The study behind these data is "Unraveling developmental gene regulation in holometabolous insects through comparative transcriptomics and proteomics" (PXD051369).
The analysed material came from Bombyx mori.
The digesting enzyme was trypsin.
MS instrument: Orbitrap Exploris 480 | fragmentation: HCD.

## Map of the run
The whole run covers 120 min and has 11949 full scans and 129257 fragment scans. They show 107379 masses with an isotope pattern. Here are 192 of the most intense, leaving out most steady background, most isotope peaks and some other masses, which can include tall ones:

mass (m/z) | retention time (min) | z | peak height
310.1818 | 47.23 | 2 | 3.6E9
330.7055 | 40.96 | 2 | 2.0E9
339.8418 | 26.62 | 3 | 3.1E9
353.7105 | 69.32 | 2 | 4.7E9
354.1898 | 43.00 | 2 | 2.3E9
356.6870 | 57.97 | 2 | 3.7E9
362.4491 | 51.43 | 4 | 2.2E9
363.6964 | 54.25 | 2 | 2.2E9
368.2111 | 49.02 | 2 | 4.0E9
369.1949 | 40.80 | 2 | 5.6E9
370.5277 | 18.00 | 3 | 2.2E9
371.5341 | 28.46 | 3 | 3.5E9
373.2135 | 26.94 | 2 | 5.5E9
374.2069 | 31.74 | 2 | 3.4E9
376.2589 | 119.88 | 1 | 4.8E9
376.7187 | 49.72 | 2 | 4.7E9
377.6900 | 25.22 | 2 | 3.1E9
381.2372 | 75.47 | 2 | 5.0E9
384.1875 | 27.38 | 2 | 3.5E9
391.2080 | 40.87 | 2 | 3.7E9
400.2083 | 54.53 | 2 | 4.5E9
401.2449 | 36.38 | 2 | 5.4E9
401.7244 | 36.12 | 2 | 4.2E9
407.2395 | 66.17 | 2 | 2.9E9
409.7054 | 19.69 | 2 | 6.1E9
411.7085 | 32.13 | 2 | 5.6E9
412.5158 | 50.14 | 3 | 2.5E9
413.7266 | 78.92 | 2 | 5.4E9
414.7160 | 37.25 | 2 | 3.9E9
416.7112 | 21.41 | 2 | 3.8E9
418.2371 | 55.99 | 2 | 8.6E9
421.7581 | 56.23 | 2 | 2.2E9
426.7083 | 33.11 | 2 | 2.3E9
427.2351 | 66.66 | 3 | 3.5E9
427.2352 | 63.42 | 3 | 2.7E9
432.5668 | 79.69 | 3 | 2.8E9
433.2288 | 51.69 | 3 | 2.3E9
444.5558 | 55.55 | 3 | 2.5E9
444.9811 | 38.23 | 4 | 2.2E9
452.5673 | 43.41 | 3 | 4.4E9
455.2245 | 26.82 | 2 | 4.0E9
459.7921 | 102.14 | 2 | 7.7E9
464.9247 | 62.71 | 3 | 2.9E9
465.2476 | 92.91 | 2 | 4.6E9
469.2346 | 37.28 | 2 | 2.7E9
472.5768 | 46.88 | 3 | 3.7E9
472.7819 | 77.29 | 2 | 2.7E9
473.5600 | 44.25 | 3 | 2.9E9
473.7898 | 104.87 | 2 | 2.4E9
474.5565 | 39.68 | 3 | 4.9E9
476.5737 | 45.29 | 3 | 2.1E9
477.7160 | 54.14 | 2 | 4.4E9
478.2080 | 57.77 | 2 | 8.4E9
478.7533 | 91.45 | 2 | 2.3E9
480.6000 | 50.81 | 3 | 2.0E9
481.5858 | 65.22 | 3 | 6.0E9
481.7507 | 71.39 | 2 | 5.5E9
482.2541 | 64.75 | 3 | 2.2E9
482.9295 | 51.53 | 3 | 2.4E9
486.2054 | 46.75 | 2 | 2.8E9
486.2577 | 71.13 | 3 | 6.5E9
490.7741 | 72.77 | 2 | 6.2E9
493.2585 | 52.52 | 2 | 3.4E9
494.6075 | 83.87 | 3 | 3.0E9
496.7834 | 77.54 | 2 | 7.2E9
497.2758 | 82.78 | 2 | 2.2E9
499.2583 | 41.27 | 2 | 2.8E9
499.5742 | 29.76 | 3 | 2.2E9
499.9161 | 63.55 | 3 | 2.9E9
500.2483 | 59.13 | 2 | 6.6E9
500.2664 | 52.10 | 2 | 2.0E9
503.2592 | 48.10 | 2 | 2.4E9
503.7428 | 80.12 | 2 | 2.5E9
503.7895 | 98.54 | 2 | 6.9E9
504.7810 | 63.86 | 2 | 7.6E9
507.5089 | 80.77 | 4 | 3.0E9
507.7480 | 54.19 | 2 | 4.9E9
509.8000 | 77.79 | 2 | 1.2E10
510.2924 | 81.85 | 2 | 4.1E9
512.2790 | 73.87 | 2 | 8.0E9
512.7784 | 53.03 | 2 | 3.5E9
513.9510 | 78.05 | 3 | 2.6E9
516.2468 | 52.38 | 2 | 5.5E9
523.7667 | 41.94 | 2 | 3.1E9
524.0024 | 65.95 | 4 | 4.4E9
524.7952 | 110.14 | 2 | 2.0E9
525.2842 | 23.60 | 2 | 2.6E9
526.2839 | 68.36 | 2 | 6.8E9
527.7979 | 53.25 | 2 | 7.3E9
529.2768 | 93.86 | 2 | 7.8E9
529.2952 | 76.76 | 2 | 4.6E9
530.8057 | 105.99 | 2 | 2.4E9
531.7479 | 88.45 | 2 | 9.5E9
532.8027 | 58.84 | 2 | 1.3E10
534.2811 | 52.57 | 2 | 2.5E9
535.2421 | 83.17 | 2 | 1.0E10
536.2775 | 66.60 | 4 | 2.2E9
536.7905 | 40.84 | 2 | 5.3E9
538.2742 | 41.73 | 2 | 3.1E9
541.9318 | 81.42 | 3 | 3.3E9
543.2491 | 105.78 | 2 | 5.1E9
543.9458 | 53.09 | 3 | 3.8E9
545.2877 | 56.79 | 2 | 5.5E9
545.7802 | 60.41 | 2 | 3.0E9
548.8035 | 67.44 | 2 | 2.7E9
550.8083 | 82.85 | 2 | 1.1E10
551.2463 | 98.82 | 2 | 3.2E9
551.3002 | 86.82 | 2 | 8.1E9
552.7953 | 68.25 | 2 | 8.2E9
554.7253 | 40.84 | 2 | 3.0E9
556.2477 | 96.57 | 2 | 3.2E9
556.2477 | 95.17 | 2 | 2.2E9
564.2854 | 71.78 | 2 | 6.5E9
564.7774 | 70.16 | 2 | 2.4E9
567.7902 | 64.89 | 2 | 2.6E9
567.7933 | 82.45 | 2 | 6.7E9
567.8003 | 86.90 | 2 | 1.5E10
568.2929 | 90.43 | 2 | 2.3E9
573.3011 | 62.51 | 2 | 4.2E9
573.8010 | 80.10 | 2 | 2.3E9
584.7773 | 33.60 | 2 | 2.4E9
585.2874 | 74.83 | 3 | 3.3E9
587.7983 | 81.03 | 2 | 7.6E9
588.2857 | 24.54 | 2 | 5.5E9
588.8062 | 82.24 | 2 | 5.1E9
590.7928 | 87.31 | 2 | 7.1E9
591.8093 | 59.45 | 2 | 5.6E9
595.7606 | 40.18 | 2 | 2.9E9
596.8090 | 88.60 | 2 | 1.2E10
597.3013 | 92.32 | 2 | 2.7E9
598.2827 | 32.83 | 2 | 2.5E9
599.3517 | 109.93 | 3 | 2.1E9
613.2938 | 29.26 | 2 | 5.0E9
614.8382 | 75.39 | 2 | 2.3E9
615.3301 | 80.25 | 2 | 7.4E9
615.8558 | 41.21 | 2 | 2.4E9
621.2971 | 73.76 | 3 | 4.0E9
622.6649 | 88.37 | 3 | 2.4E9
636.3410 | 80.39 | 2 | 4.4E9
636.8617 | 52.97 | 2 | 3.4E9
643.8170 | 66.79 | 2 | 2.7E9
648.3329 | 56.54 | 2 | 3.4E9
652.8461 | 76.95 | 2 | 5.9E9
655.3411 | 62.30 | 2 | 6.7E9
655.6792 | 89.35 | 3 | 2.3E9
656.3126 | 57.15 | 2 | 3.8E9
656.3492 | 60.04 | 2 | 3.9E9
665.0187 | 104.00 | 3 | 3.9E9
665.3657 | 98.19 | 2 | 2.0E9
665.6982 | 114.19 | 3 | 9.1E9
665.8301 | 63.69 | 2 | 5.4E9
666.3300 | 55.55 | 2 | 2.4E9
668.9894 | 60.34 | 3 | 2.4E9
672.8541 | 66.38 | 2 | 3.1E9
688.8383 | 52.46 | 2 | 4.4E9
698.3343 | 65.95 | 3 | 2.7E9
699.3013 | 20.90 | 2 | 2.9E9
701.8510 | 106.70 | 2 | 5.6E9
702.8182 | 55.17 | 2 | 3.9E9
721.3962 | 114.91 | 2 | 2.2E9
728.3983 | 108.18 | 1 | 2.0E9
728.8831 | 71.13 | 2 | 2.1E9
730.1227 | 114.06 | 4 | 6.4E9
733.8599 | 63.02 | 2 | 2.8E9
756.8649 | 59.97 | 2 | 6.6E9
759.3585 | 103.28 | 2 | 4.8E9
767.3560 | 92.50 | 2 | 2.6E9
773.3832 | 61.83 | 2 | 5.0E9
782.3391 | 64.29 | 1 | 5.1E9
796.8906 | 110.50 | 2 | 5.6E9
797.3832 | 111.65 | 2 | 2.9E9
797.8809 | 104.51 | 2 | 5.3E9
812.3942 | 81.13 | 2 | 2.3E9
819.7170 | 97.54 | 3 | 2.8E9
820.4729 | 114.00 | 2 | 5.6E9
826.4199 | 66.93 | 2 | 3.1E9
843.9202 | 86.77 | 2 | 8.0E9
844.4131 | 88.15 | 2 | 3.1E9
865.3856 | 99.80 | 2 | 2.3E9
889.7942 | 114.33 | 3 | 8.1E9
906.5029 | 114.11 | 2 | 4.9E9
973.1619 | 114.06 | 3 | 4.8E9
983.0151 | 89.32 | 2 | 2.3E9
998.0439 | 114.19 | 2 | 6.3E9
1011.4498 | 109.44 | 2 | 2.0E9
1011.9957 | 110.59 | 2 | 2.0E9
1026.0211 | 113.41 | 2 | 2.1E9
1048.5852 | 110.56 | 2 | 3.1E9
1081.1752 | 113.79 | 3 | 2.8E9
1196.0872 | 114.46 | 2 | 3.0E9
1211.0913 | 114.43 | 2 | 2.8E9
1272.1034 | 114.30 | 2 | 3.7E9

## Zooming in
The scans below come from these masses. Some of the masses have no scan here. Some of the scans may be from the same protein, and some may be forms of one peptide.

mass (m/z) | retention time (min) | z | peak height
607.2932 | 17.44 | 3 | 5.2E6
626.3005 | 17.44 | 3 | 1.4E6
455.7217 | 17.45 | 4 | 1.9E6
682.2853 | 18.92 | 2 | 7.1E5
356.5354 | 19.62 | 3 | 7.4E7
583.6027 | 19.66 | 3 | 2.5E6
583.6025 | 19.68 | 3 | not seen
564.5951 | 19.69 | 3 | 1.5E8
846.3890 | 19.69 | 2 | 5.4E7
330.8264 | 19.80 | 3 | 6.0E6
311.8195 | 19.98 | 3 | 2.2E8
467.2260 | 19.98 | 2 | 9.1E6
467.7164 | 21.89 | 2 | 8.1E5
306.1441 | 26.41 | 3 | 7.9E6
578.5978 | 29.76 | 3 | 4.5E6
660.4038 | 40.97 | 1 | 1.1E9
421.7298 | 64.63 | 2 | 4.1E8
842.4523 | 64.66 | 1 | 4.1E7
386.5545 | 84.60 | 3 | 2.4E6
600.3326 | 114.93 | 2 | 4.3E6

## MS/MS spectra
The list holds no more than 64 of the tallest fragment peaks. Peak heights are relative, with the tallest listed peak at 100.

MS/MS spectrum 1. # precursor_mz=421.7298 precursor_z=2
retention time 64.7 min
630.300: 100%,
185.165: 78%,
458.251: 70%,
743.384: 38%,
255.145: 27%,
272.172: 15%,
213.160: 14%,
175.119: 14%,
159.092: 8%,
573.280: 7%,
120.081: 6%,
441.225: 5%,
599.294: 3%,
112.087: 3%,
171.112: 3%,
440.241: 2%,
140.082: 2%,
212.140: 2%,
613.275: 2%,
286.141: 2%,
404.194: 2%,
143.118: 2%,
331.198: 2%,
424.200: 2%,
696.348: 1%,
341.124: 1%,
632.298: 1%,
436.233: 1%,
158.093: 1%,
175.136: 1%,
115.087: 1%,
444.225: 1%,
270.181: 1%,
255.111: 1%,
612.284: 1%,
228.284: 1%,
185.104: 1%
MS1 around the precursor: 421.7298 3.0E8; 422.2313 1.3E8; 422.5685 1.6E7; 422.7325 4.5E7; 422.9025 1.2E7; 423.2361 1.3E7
Leading candidate: VLGDWPR (prob. 0.99)
From: Heat shock protein 20.8 (Hsp20.8A, Q9GN07)
Labelled peaks:
y1 175.119
y2 272.172
y3 458.251
y4 573.280
y5 630.300
y6 743.384
b2 213.160
b3 270.181
y1-NH3 158.093
y2-NH3 255.145
y3-H2O 440.241
y3-NH3 441.225
y5-H2O 612.284
y5-NH3 613.275
a2 185.165
internal LG-CO 143.118
internal LG 171.112
internal LGD 286.141
imm. R-NH3 112.087
imm. W 159.092

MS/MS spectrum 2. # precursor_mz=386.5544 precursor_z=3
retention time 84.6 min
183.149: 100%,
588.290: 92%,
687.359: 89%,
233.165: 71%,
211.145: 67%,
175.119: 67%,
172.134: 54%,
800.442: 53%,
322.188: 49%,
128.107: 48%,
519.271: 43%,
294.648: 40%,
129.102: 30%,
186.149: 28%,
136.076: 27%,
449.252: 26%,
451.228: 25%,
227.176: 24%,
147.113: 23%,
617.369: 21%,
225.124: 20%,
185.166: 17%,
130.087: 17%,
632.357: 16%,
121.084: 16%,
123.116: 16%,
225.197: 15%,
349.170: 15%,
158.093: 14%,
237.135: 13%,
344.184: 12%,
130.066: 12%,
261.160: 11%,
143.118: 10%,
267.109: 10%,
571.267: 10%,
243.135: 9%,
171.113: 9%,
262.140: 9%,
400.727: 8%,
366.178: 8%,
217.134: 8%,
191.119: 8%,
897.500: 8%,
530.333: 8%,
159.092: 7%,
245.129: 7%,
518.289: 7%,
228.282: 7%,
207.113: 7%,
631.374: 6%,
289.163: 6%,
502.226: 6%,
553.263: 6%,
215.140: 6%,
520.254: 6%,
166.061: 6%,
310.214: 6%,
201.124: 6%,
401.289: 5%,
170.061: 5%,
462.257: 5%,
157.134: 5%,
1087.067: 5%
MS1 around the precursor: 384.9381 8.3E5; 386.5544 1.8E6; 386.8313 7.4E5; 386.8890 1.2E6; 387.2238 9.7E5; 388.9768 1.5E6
Leading candidate: IFPLVHEFR (prob. 0.99)
From: TATA box-binding protein-like 1 (A0A8R2GAR0)
Labelled peaks:
y1 175.119
y2 322.188
y3 451.228
y4 588.290
y4++ 294.648
y5 687.359
y5++ 344.184
y6 800.442
y6++ 400.727
y7 897.500
y7++ 449.252
b2 261.160
y1-NH3 158.093
y4-NH3 571.267
a2 233.165
internal PL-CO 183.149
internal PL 211.145
internal FP-CO 217.134
internal VH 237.135
internal FP 245.129
internal HE 267.109
internal PLV 310.214
internal VHE 366.178

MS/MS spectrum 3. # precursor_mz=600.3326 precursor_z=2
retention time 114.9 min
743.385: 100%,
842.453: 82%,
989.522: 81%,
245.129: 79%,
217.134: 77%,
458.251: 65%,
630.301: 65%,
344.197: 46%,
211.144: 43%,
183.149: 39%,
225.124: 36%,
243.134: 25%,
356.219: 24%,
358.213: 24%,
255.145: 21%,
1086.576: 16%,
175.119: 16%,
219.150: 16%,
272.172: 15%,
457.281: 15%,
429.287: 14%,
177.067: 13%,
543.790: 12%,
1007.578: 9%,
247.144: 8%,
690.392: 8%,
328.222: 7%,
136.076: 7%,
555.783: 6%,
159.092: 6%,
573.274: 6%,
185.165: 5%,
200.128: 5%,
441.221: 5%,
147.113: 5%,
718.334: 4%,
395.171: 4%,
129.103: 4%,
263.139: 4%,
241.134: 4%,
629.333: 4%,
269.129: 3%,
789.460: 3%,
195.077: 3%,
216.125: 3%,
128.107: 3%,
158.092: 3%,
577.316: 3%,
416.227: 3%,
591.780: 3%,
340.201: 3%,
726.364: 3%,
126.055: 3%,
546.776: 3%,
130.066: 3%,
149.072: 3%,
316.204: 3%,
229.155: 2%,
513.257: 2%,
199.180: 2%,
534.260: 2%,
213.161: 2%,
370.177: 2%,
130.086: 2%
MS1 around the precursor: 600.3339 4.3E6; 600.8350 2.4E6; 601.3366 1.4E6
Relative to scan 1, the neutral mass is about 357.21 Da heavier. The peaks in common include that scan's y1, y2, y3, y4, y5 and y6.
Leading candidate: LPFVLGDWPR (prob. 0.99)
From: Heat shock protein 20.8 (Hsp20.8A, Q9GN07)
Labelled peaks:
y1 175.119
y2 272.172
y3 458.251
y4 573.274
y5 630.301
y6 743.385
y7 842.453
y8 989.522
y9 1086.576
y9++ 543.790
b2 211.144
b3 358.213
b4 457.281
y1-NH3 158.092
y2-NH3 255.145
y3-NH3 441.221
y6-NH3 726.364
b3-H2O 340.201
a2 183.149
a4 429.287
internal VL-CO 185.165
internal VL 213.161
internal PF-CO 217.134
internal FV-CO 219.150
internal PF 245.129
internal FV 247.144
internal PFV 344.197
internal PFVLGD 629.333
imm. W 159.092

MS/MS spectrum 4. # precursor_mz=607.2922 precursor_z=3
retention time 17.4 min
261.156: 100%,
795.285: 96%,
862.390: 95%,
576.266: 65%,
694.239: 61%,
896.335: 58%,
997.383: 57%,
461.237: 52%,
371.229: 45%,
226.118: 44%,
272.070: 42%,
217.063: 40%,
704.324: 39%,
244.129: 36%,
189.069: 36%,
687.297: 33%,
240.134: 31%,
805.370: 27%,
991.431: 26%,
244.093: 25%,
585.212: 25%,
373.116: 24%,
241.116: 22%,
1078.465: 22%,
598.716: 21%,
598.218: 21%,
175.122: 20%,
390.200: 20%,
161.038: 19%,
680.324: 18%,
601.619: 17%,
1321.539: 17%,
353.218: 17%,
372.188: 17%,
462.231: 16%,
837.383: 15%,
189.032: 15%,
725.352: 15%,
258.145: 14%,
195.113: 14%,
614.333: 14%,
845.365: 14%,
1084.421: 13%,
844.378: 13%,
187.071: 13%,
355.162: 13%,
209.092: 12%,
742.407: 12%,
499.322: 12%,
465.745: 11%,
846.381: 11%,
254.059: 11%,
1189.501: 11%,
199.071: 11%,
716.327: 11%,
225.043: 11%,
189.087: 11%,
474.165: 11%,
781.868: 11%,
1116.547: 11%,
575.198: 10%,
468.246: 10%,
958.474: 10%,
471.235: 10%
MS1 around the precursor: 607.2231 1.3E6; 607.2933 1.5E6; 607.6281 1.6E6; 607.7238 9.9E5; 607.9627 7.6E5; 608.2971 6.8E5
Leading candidate: KEIKDQSEGTQDAENK (prob. 0.99)
From: Heat shock protein 20.8 (Hsp20.8A, Q9GN07)
Labelled peaks:
y2 261.156
y3 390.200
y4 461.237
y5 576.266
y6 704.324
y7 805.370
y8 862.390
y9 991.431
y10 1078.465
y12 1321.539
y14++ 781.868
y15++ 846.381
b2 258.145
b3 371.229
b4 499.322
b6 742.407
b8 958.474
b10 1116.547
b12++ 680.324
b15++ 837.383
y2-NH3 244.129
y3-H2O 372.188
y6-NH3 687.297
y8-H2O 844.378
y8-NH3 845.365
y11-NH3 1189.501
y13-H2O++ 716.327
b2-H2O 240.134
b2-NH3 241.116
b3-H2O 353.218
b8-NH3++ 471.235
precursor-NH3+++ 601.619
internal EG 187.071
internal DQ 244.093

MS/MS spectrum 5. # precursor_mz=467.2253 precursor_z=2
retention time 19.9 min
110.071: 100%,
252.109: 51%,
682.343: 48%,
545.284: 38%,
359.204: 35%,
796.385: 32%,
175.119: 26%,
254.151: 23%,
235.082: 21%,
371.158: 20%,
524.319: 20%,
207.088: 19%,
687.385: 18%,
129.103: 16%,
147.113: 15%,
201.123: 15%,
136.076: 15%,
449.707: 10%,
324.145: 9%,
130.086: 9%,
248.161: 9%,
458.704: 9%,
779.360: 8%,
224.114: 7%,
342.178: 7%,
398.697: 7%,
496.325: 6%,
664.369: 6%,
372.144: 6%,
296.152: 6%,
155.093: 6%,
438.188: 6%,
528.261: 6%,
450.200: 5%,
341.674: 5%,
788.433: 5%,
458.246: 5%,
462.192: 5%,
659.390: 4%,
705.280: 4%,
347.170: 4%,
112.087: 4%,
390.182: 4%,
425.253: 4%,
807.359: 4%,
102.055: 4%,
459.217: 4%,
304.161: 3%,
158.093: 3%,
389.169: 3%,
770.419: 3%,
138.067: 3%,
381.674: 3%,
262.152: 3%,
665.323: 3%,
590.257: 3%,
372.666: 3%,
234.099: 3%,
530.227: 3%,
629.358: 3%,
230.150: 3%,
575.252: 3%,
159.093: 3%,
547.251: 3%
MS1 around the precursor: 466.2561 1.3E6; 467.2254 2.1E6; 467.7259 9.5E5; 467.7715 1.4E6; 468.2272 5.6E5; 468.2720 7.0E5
Leading candidate: HNHWPSR (prob. 0.99)
From: Heat shock protein 20.8 (Hsp20.8A, Q9GN07)
Labelled peaks:
y1 175.119
y2 262.152
y3 359.204
y4 545.284
y5 682.343
y5++ 341.674
y6 796.385
y6++ 398.697
b2 252.109
b3 389.169
b4 575.252
y1-NH3 158.093
y3-NH3 342.178
y4-NH3 528.261
y6-NH3 779.360
y6-NH3++ 390.182
b2-H2O 234.099
b2-NH3 235.082
b3-H2O 371.158
b3-NH3 372.144
a2 224.114
a4 547.251
internal HW-CO 296.152
internal HW 324.145
internal NHW 438.188
imm. H 110.071
imm. R-NH3 112.087
imm. W 159.093

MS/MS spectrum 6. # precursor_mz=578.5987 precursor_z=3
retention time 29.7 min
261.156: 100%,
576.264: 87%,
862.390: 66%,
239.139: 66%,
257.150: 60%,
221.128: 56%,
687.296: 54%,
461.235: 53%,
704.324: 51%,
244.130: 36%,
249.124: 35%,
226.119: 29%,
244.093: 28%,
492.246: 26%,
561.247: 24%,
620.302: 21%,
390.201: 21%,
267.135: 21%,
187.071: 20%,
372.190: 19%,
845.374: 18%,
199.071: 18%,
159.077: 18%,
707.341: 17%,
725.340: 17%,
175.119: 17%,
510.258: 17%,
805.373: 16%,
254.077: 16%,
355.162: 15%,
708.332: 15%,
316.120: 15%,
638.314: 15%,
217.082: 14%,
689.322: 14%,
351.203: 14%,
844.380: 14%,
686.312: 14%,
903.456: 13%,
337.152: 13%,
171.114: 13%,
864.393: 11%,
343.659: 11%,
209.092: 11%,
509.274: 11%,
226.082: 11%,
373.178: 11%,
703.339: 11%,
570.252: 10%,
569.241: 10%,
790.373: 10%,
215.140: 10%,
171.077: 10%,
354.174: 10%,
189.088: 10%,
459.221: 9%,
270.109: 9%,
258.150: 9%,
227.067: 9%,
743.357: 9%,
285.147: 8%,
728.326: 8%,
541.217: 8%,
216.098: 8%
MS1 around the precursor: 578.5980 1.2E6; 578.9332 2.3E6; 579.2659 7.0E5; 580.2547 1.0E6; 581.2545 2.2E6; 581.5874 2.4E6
Relative to scan 4, the neutral mass is about 86.08 Da lighter. The peaks in common include scan 4's y2, y3, y4, y5, y6, y7 and y8. Shifted by that mass: that scan's b3 to 285.147 (b2 here).
Leading candidate: [Acetyl]-EIKDQSEGTQDAENK (prob. 0.65); or EIK[Acetyl]DQSEGTQDAENK (prob. 0.05)
Same sequence; the site is what is uncertain.
From: Heat shock protein 20.8 (Hsp20.8A, Q9GN07), if the peptide is right
Labelled peaks, taking the likeliest candidate:
y2 261.156
y3 390.201
y4 461.235
y5 576.264
y6 704.324
y7 805.373
y8 862.390
y13++ 725.340
b2 285.147
b6 743.357
y2-NH3 244.130
y3-H2O 372.190
y3-NH3 373.178
y6-H2O 686.312
y6-NH3 687.296
y6-H2O++ 343.659
y8-H2O 844.380
y8-NH3 845.374
b2-H2O 267.135
b4-H2O 510.258
b5-H2O 638.314
b13-H2O++ 728.326
a2 257.150
internal GT 159.077
internal EG 187.071
internal SE-CO 189.088
internal SE-H2O 199.071
internal QS 216.098
internal SE 217.082
internal DQ 244.093
internal KDQS 459.221

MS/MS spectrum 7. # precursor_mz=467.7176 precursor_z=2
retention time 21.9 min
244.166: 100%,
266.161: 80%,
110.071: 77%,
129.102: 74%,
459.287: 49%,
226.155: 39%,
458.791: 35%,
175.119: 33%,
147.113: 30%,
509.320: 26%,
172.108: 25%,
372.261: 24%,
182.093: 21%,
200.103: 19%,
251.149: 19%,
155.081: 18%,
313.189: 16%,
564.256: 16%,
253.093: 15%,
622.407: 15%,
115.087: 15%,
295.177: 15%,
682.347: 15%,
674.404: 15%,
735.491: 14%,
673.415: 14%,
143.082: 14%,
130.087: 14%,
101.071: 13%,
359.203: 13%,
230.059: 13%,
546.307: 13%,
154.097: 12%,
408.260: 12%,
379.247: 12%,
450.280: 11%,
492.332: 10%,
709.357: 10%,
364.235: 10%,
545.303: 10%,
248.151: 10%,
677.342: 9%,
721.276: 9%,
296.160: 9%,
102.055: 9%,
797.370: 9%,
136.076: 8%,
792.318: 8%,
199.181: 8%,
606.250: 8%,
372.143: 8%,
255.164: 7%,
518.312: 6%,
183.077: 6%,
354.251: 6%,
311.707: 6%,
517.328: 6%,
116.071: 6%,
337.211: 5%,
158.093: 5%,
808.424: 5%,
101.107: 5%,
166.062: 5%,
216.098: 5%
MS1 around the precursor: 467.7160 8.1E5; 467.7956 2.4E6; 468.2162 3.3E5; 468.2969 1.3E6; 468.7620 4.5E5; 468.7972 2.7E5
Relative to scan 5, this peptide measures about 0.98 Da heavier. Recurring here: that scan's y1, y3 and y5. Moved by the same mass: that scan's b2 to 253.093, y6 to 797.370.
Leading candidate: HN[Deamidated]HWPSR (prob. 0.55)
From: Heat shock protein 20.8 (Hsp20.8A, Q9GN07), if the peptide is right
Labelled peaks:
y1 175.119
y3 359.203
y5 682.347
y6 797.370
b2 253.093
y1-NH3 158.093
b3-H2O 372.143
imm. H 110.071

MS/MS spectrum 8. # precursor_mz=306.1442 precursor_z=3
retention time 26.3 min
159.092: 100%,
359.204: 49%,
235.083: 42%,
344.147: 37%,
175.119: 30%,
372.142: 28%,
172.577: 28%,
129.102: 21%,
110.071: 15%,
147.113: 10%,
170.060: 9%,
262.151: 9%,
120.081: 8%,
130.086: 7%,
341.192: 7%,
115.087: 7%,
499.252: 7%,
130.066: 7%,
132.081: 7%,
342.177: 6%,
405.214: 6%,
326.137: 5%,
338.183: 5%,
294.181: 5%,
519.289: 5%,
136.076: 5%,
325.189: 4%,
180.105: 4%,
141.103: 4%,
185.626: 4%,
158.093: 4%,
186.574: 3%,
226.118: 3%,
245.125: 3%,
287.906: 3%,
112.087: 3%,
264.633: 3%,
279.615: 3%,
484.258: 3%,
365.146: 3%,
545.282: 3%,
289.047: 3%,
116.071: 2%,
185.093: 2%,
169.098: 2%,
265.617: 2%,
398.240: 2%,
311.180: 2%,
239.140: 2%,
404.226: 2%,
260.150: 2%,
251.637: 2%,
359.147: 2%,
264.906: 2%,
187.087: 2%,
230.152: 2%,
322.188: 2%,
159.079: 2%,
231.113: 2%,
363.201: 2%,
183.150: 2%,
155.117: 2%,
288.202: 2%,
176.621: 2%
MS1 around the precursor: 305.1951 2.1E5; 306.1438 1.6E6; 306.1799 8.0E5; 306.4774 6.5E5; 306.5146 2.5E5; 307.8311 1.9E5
Relative to scan 5, the neutral mass is about 17.03 Da lighter. The peaks in common include that scan's y1, y2, y3 and y4. Moved by the same mass: that scan's b2 to 235.083, b3 to 372.142.
Leading candidate: HN[Ammonia-loss]HWPSR (prob. 0.70)
From: Heat shock protein 20.8 (Hsp20.8A, Q9GN07), if the peptide is right
Labelled peaks:
y1 175.119
y2 262.151
y3 359.204
y3++ 180.105
y4 545.282
b2 235.083
b3 372.142
b3++ 186.574
b4++ 279.615
y1-NH3 158.093
y2-NH3 245.125
y3-H2O 341.192
y3-NH3 342.177
y4-NH3++ 264.633
a3 344.147
internal PS 185.093
imm. H 110.071
imm. R-NH3 112.087
imm. W 159.092

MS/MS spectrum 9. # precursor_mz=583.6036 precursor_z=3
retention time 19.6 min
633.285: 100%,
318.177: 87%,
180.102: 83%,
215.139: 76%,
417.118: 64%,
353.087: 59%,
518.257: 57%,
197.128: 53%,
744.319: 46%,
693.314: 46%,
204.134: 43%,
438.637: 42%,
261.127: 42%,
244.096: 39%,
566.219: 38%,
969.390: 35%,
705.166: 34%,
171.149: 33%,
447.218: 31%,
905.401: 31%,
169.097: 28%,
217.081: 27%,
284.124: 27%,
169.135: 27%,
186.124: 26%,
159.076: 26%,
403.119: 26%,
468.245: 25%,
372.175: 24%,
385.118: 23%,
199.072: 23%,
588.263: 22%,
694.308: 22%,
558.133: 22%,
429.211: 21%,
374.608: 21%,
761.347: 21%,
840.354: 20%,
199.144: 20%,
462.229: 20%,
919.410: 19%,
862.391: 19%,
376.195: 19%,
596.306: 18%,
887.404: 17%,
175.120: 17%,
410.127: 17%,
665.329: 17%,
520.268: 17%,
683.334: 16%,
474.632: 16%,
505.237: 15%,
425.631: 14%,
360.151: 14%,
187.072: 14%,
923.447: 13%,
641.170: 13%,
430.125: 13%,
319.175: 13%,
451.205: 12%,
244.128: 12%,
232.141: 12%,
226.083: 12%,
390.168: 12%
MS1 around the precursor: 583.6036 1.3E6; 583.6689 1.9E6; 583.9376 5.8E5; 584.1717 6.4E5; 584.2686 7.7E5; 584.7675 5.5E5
Leading candidate: unidentified

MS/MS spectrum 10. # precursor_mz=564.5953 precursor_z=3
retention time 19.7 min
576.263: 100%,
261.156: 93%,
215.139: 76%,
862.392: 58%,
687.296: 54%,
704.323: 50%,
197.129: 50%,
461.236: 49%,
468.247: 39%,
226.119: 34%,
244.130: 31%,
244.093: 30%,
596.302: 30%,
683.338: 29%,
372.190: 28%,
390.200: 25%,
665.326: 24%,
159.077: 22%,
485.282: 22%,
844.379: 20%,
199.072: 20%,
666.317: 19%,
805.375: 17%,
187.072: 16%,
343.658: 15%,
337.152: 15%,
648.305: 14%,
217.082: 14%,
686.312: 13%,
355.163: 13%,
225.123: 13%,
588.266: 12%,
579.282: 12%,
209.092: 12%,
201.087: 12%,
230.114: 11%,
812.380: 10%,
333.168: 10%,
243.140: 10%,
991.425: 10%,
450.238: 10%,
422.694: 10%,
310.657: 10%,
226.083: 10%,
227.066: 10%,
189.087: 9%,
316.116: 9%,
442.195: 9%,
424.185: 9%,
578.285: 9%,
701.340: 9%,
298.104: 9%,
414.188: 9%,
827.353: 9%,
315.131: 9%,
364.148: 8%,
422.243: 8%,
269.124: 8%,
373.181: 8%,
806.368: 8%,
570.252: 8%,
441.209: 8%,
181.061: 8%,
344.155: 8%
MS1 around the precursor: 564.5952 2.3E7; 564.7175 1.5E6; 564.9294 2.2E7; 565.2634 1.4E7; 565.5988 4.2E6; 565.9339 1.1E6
Compared with scan 4, this peptide measures about 128.09 Da lighter. The peaks in common include scan 4's y2, y3, y4, y5, y6, y7 and y8.
Leading candidate: EIKDQSEGTQDAENK (prob. 0.99)
From: Heat shock protein 20.8 (Hsp20.8A, Q9GN07)
Labelled peaks:
y2 261.156
y3 390.200
y4 461.236
y5 576.263
y6 704.323
y7 805.375
y8 862.392
y2-NH3 244.130
y3-H2O 372.190
y6-H2O 686.312
y6-NH3 687.296
y6-H2O++ 343.658
y6-NH3++ 344.155
y8-H2O 844.379
y8-H2O++ 422.694
b2-H2O 225.123
b4-H2O 468.247
b5-H2O 596.302
b6-H2O 683.338
b7-H2O 812.380
a2 215.139
internal GT 159.077
internal EG 187.072
internal SE-CO 189.087
internal SE-H2O 199.072
internal AE 201.087
internal SE 217.082
internal TQ 230.114
internal DQ 244.093
internal DAE-H2O 298.104
internal QDA 315.131
internal DAE 316.116

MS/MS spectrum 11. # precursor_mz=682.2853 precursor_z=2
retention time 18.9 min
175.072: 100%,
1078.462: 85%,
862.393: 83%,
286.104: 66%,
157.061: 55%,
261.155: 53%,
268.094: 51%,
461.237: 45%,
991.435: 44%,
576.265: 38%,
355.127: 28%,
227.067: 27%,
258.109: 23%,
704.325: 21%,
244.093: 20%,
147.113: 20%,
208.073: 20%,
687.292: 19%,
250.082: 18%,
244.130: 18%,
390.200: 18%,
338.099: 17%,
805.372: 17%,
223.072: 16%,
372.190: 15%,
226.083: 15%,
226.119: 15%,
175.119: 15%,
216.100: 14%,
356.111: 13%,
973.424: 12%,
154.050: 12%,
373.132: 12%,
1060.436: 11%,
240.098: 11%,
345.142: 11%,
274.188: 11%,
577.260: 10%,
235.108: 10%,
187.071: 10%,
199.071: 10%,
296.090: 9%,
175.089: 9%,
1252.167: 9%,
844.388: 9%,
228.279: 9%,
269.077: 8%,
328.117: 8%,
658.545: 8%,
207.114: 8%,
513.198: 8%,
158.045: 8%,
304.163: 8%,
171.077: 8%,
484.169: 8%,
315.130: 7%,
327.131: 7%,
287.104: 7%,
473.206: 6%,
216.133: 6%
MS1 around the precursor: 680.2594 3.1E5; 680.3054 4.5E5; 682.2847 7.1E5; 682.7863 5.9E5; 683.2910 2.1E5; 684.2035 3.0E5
Relative to scan 10, the neutral mass is about 328.21 Da lighter. The peaks in common include that scan's y2, y3, y4, y5, y6, y7 and y8.
Leading candidate: [Acetyl]-DQSEGTQDAENK (prob. 0.90)
From: Heat shock protein 20.8 (Hsp20.8A, Q9GN07)
Labelled peaks:
y1 147.113
y2 261.155
y3 390.200
y4 461.237
y5 576.265
y6 704.325
y7 805.372
y8 862.393
y9 991.435
y10 1078.462
b1 158.045
b2 286.104
b3 373.132
y2-NH3 244.130
y3-H2O 372.190
y6-NH3 687.292
y8-H2O 844.388
y9-H2O 973.424
b2-H2O 268.094
b2-NH3 269.077
b3-H2O 355.127
b3-NH3 356.111
b4-H2O 484.169
a2 258.109
a3 345.142
internal EG 187.071
internal QS 216.100
internal QD 244.093
internal QDA 315.130

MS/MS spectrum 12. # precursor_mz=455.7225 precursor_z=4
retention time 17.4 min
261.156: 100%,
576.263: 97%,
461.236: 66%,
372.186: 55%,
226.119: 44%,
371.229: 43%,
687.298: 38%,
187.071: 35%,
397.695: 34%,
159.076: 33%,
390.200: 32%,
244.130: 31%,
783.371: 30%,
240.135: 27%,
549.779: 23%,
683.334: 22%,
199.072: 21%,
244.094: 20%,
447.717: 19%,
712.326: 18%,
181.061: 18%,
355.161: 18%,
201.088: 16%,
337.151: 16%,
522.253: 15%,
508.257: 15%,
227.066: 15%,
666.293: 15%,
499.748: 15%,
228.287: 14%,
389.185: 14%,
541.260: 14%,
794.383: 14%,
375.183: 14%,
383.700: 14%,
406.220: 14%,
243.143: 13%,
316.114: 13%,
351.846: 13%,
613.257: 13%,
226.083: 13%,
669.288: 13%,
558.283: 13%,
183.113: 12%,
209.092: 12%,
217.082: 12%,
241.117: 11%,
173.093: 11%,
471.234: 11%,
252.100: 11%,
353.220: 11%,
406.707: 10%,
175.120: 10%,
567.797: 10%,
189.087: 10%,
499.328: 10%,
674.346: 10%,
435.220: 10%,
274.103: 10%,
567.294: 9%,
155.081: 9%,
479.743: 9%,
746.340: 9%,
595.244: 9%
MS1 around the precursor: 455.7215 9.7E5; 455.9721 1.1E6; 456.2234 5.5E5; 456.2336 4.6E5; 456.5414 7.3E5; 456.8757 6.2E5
Same neutral mass as scan 4, at another charge and at about the same time. Shared peaks include that scan's b3, b4, y2, y3, y4 and y5.
Leading candidate: KEIKDQSEGTQDAENK (prob. 0.99)
From: Heat shock protein 20.8 (Hsp20.8A, Q9GN07)
Labelled peaks:
y2 261.156
y3 390.200
y4 461.236
y5 576.263
b3 371.229
b4 499.328
b8++ 479.743
b9++ 508.257
y2-H2O 243.143
y2-NH3 244.130
y3-H2O 372.186
y6-NH3 687.298
b2-H2O 240.135
b2-NH3 241.117
b3-H2O 353.220
b7-H2O++ 406.220
b8-NH3++ 471.234
b9-NH3++ 499.748
b10-H2O++ 549.779
internal GT 159.076
internal AE-CO 173.093
internal EG 187.071
internal SE-CO 189.087
internal SE-H2O 199.072
internal AE 201.088
internal SE 217.082
internal DQ 244.094
internal SEG 274.103
internal DAE 316.114

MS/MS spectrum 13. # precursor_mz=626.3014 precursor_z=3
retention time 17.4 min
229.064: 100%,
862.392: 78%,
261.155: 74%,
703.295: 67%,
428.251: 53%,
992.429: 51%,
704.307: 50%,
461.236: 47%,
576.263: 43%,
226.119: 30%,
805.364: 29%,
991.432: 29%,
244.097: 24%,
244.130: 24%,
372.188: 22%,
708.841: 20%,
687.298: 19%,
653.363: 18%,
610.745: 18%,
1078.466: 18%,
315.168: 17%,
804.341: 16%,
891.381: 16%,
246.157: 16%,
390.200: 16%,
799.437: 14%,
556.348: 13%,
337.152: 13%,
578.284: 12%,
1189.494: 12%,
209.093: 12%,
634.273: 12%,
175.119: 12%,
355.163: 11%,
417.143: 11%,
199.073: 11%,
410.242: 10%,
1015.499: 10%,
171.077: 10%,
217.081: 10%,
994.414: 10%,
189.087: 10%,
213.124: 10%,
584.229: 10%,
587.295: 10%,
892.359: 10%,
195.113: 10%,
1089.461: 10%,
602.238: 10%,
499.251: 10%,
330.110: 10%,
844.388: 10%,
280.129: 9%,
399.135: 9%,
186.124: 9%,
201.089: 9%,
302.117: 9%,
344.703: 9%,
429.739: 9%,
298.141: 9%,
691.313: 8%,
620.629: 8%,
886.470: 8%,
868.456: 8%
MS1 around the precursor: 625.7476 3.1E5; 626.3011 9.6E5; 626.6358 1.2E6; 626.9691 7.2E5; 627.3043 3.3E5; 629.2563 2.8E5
Against scan 12, the neutral mass is about 57.02 Da heavier. Recurring here: that scan's y2, y3, y4 and y5. Shifted by that mass: that scan's b3 to 428.251, b4 to 556.348.
Leading candidate: [Carbamidomethyl]-KEIKDQSEGTQDAENK (prob. 0.75); or K[Carbamidomethyl]EIKDQSEGTQDAENK (prob. 0.15)
Same sequence; the site is what is uncertain.
From: Heat shock protein 20.8 (Hsp20.8A, Q9GN07)
Labelled peaks, taking the likeliest candidate:
y2 261.155
y3 390.200
y4 461.236
y5 576.263
y7 805.364
y8 862.392
y9 991.432
y10 1078.466
b1 186.124
b2 315.168
b3 428.251
b4 556.348
b6 799.437
b7 886.470
b8 1015.499
b10++ 587.295
b12++ 708.841
y2-NH3 244.130
y3-H2O 372.188
y6-NH3 687.298
y8-H2O 844.388
y11-NH3 1189.494
b2-NH3 298.141
b3-H2O 410.242
b5-H2O 653.363
b7-H2O 868.456
b8-H2O++ 499.251
b10-H2O++ 578.284
precursor-NH3+++ 620.629
internal SE-CO 189.087
internal SE-H2O 199.073
internal AE 201.089
internal SE 217.081

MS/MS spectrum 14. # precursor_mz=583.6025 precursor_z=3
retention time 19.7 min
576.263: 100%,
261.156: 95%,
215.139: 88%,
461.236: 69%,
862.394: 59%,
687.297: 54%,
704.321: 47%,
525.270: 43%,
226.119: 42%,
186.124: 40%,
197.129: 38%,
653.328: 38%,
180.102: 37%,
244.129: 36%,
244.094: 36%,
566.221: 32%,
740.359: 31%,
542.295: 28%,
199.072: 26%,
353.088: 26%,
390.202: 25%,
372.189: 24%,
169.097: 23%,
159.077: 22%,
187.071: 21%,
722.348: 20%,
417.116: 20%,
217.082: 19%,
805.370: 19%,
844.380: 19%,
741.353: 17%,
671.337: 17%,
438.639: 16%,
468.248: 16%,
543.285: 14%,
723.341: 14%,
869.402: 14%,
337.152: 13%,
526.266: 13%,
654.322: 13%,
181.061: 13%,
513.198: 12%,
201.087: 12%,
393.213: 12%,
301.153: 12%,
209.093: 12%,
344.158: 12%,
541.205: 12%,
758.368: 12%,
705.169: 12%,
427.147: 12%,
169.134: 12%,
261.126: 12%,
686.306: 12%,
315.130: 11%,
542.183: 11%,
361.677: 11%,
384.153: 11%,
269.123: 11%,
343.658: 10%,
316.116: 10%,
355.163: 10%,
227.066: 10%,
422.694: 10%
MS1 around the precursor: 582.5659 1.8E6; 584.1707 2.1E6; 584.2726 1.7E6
Compared with scan 10, this peptide measures about 57.02 Da heavier. Shared peaks include that scan's y2, y3, y4, y5, y6, y7 and y8.
Leading candidate: [Carbamidomethyl]-EIKDQSEGTQDAENK (prob. 0.65); or EIK[Carbamidomethyl]DQSEGTQDAENK (prob. 0.20)
Same sequence; the site is what is uncertain.
From: Heat shock protein 20.8 (Hsp20.8A, Q9GN07)
Labelled peaks, taking the likeliest candidate:
y2 261.156
y3 390.202
y4 461.236
y5 576.263
y6 704.321
y7 805.370
y8 862.394
b1 187.071
b5 671.337
b6 758.368
y2-NH3 244.129
y3-H2O 372.189
y6-H2O 686.306
y6-NH3 687.297
y6-H2O++ 343.658
y8-H2O 844.380
y8-H2O++ 422.694
b4-H2O 525.270
b5-H2O 653.328
b6-H2O 740.359
b7-H2O 869.402
a1 159.077
internal SE-H2O 199.072
internal AE 201.087
internal SE 217.082
internal DQ 244.094
internal QDA 315.130
internal DAE 316.116

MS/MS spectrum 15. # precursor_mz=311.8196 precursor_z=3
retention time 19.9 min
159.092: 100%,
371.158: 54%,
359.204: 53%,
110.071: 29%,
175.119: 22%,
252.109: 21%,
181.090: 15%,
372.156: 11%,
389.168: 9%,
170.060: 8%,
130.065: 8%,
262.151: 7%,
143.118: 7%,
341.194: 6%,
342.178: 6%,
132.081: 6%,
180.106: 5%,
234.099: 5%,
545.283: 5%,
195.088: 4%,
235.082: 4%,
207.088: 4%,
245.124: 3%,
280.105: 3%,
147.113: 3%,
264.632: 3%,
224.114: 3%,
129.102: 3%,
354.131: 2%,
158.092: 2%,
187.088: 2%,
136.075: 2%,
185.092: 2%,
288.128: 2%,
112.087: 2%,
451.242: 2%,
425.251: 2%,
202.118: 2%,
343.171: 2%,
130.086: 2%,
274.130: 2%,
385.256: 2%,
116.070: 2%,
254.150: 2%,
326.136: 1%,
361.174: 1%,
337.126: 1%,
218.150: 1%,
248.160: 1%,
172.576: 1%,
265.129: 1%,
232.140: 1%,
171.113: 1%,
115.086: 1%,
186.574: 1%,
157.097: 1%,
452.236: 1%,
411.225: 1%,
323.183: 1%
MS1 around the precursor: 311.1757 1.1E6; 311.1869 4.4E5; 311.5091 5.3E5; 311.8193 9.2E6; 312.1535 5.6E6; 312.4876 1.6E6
The same neutral mass as scan 5, in a different charge state and at about the same time. The peaks in common include scan 5's b2, b3, y1, y2, y3 and y4.
Leading candidate: HNHWPSR (prob. 0.99)
From: Heat shock protein 20.8 (Hsp20.8A, Q9GN07)
Labelled peaks:
y1 175.119
y2 262.151
y3 359.204
y3++ 180.106
y4 545.283
b2 252.109
b3 389.168
b3++ 195.088
b4++ 288.128
y1-NH3 158.092
y2-NH3 245.124
y3-H2O 341.194
y3-NH3 342.178
y4-NH3++ 264.632
b2-H2O 234.099
b2-NH3 235.082
b3-H2O 371.158
b3-NH3++ 186.574
a2 224.114
a3 361.174
internal PS-CO 157.097
internal PS 185.092
imm. H 110.071
imm. R-NH3 112.087
imm. W 159.092

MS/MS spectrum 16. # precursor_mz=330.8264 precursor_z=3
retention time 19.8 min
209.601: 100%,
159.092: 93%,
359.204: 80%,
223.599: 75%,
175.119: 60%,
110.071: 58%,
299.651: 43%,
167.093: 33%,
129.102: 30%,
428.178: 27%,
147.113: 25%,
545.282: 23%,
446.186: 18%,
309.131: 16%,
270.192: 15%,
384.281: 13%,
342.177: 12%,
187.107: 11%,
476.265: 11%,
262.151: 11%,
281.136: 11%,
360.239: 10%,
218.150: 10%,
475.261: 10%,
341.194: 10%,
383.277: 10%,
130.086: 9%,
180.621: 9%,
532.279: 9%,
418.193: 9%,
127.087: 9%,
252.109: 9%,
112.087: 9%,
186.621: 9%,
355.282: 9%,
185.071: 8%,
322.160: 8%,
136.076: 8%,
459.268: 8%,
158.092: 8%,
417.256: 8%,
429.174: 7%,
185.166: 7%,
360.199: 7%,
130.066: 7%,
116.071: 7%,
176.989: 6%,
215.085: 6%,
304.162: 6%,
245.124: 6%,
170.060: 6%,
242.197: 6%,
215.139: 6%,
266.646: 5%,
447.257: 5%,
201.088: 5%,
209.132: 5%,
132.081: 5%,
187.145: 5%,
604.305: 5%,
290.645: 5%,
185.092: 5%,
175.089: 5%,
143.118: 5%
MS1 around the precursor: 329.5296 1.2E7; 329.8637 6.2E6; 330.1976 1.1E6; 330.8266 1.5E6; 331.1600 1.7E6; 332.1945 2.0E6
Leading candidate: H[Carbamidomethyl]NHWPSR (prob. 0.40); or HNH[Carbamidomethyl]WPSR (prob. 0.20); or [Carbamidomethyl]-HNHWPSR (prob. 0.15)
Same sequence; the site is what is uncertain.
From: Heat shock protein 20.8 (Hsp20.8A, Q9GN07), if the peptide is right
Labelled peaks, taking the likeliest candidate:
y1 175.119
y2 262.151
y3 359.204
y4 545.282
b2 309.131
b3 446.186
b3++ 223.599
y1-NH3 158.092
y2-NH3 245.124
y3-H2O 341.194
y3-NH3 342.177
b3-H2O 428.178
b3-NH3++ 215.085
a1 167.093
a2 281.136
a3 418.193
internal PS 185.092
internal NH 252.109
imm. H 110.071
imm. R-NH3 112.087
imm. W 159.092

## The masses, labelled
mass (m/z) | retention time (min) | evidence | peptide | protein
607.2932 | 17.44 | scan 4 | KEIKDQSEGTQDAENK | Hsp20.8A
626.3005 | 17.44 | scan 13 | [Carbamidomethyl]-KEIKDQSEGTQDAENK (site uncertain) | Hsp20.8A
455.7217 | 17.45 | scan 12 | KEIKDQSEGTQDAENK | Hsp20.8A
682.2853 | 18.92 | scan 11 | [Acetyl]-DQSEGTQDAENK | Hsp20.8A
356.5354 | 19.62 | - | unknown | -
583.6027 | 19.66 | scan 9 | unknown | -
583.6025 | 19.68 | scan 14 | [Carbamidomethyl]-EIKDQSEGTQDAENK (site uncertain) | Hsp20.8A
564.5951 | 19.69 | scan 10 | EIKDQSEGTQDAENK | Hsp20.8A
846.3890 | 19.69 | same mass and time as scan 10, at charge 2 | EIKDQSEGTQDAENK | Hsp20.8A
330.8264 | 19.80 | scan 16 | H[Carbamidomethyl]NHWPSR (only a guess) | Hsp20.8A, if the peptide is right
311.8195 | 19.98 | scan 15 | HNHWPSR | Hsp20.8A
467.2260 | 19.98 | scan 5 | HNHWPSR | Hsp20.8A
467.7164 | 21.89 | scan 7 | HN[Deamidated]HWPSR (uncertain) | Hsp20.8A, if the peptide is right
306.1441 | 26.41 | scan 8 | HN[Ammonia-loss]HWPSR (uncertain) | Hsp20.8A, if the peptide is right
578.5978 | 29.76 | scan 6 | [Acetyl]-EIKDQSEGTQDAENK (uncertain) | Hsp20.8A, if the peptide is right
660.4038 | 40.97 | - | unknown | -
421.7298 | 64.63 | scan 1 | VLGDWPR | Hsp20.8A
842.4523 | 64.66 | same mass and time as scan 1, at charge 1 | VLGDWPR | Hsp20.8A
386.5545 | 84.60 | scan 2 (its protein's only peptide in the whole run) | IFPLVHEFR | TATA box-binding protein-like 1 (A0A8R2GAR0) (rests on one peptide)
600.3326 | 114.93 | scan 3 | LPFVLGDWPR | Hsp20.8A

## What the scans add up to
- Scans 1, 3, 4, 5, 10, 11, 12, 13, 14 and 15: 6 peptides of Heat shock protein 20.8 (Hsp20.8A, Q9GN07). These scans cover residues 4-13, 16-22 and 171-186 of its 186 residues. Scans 6, 7, 8 and 16 may belong here too.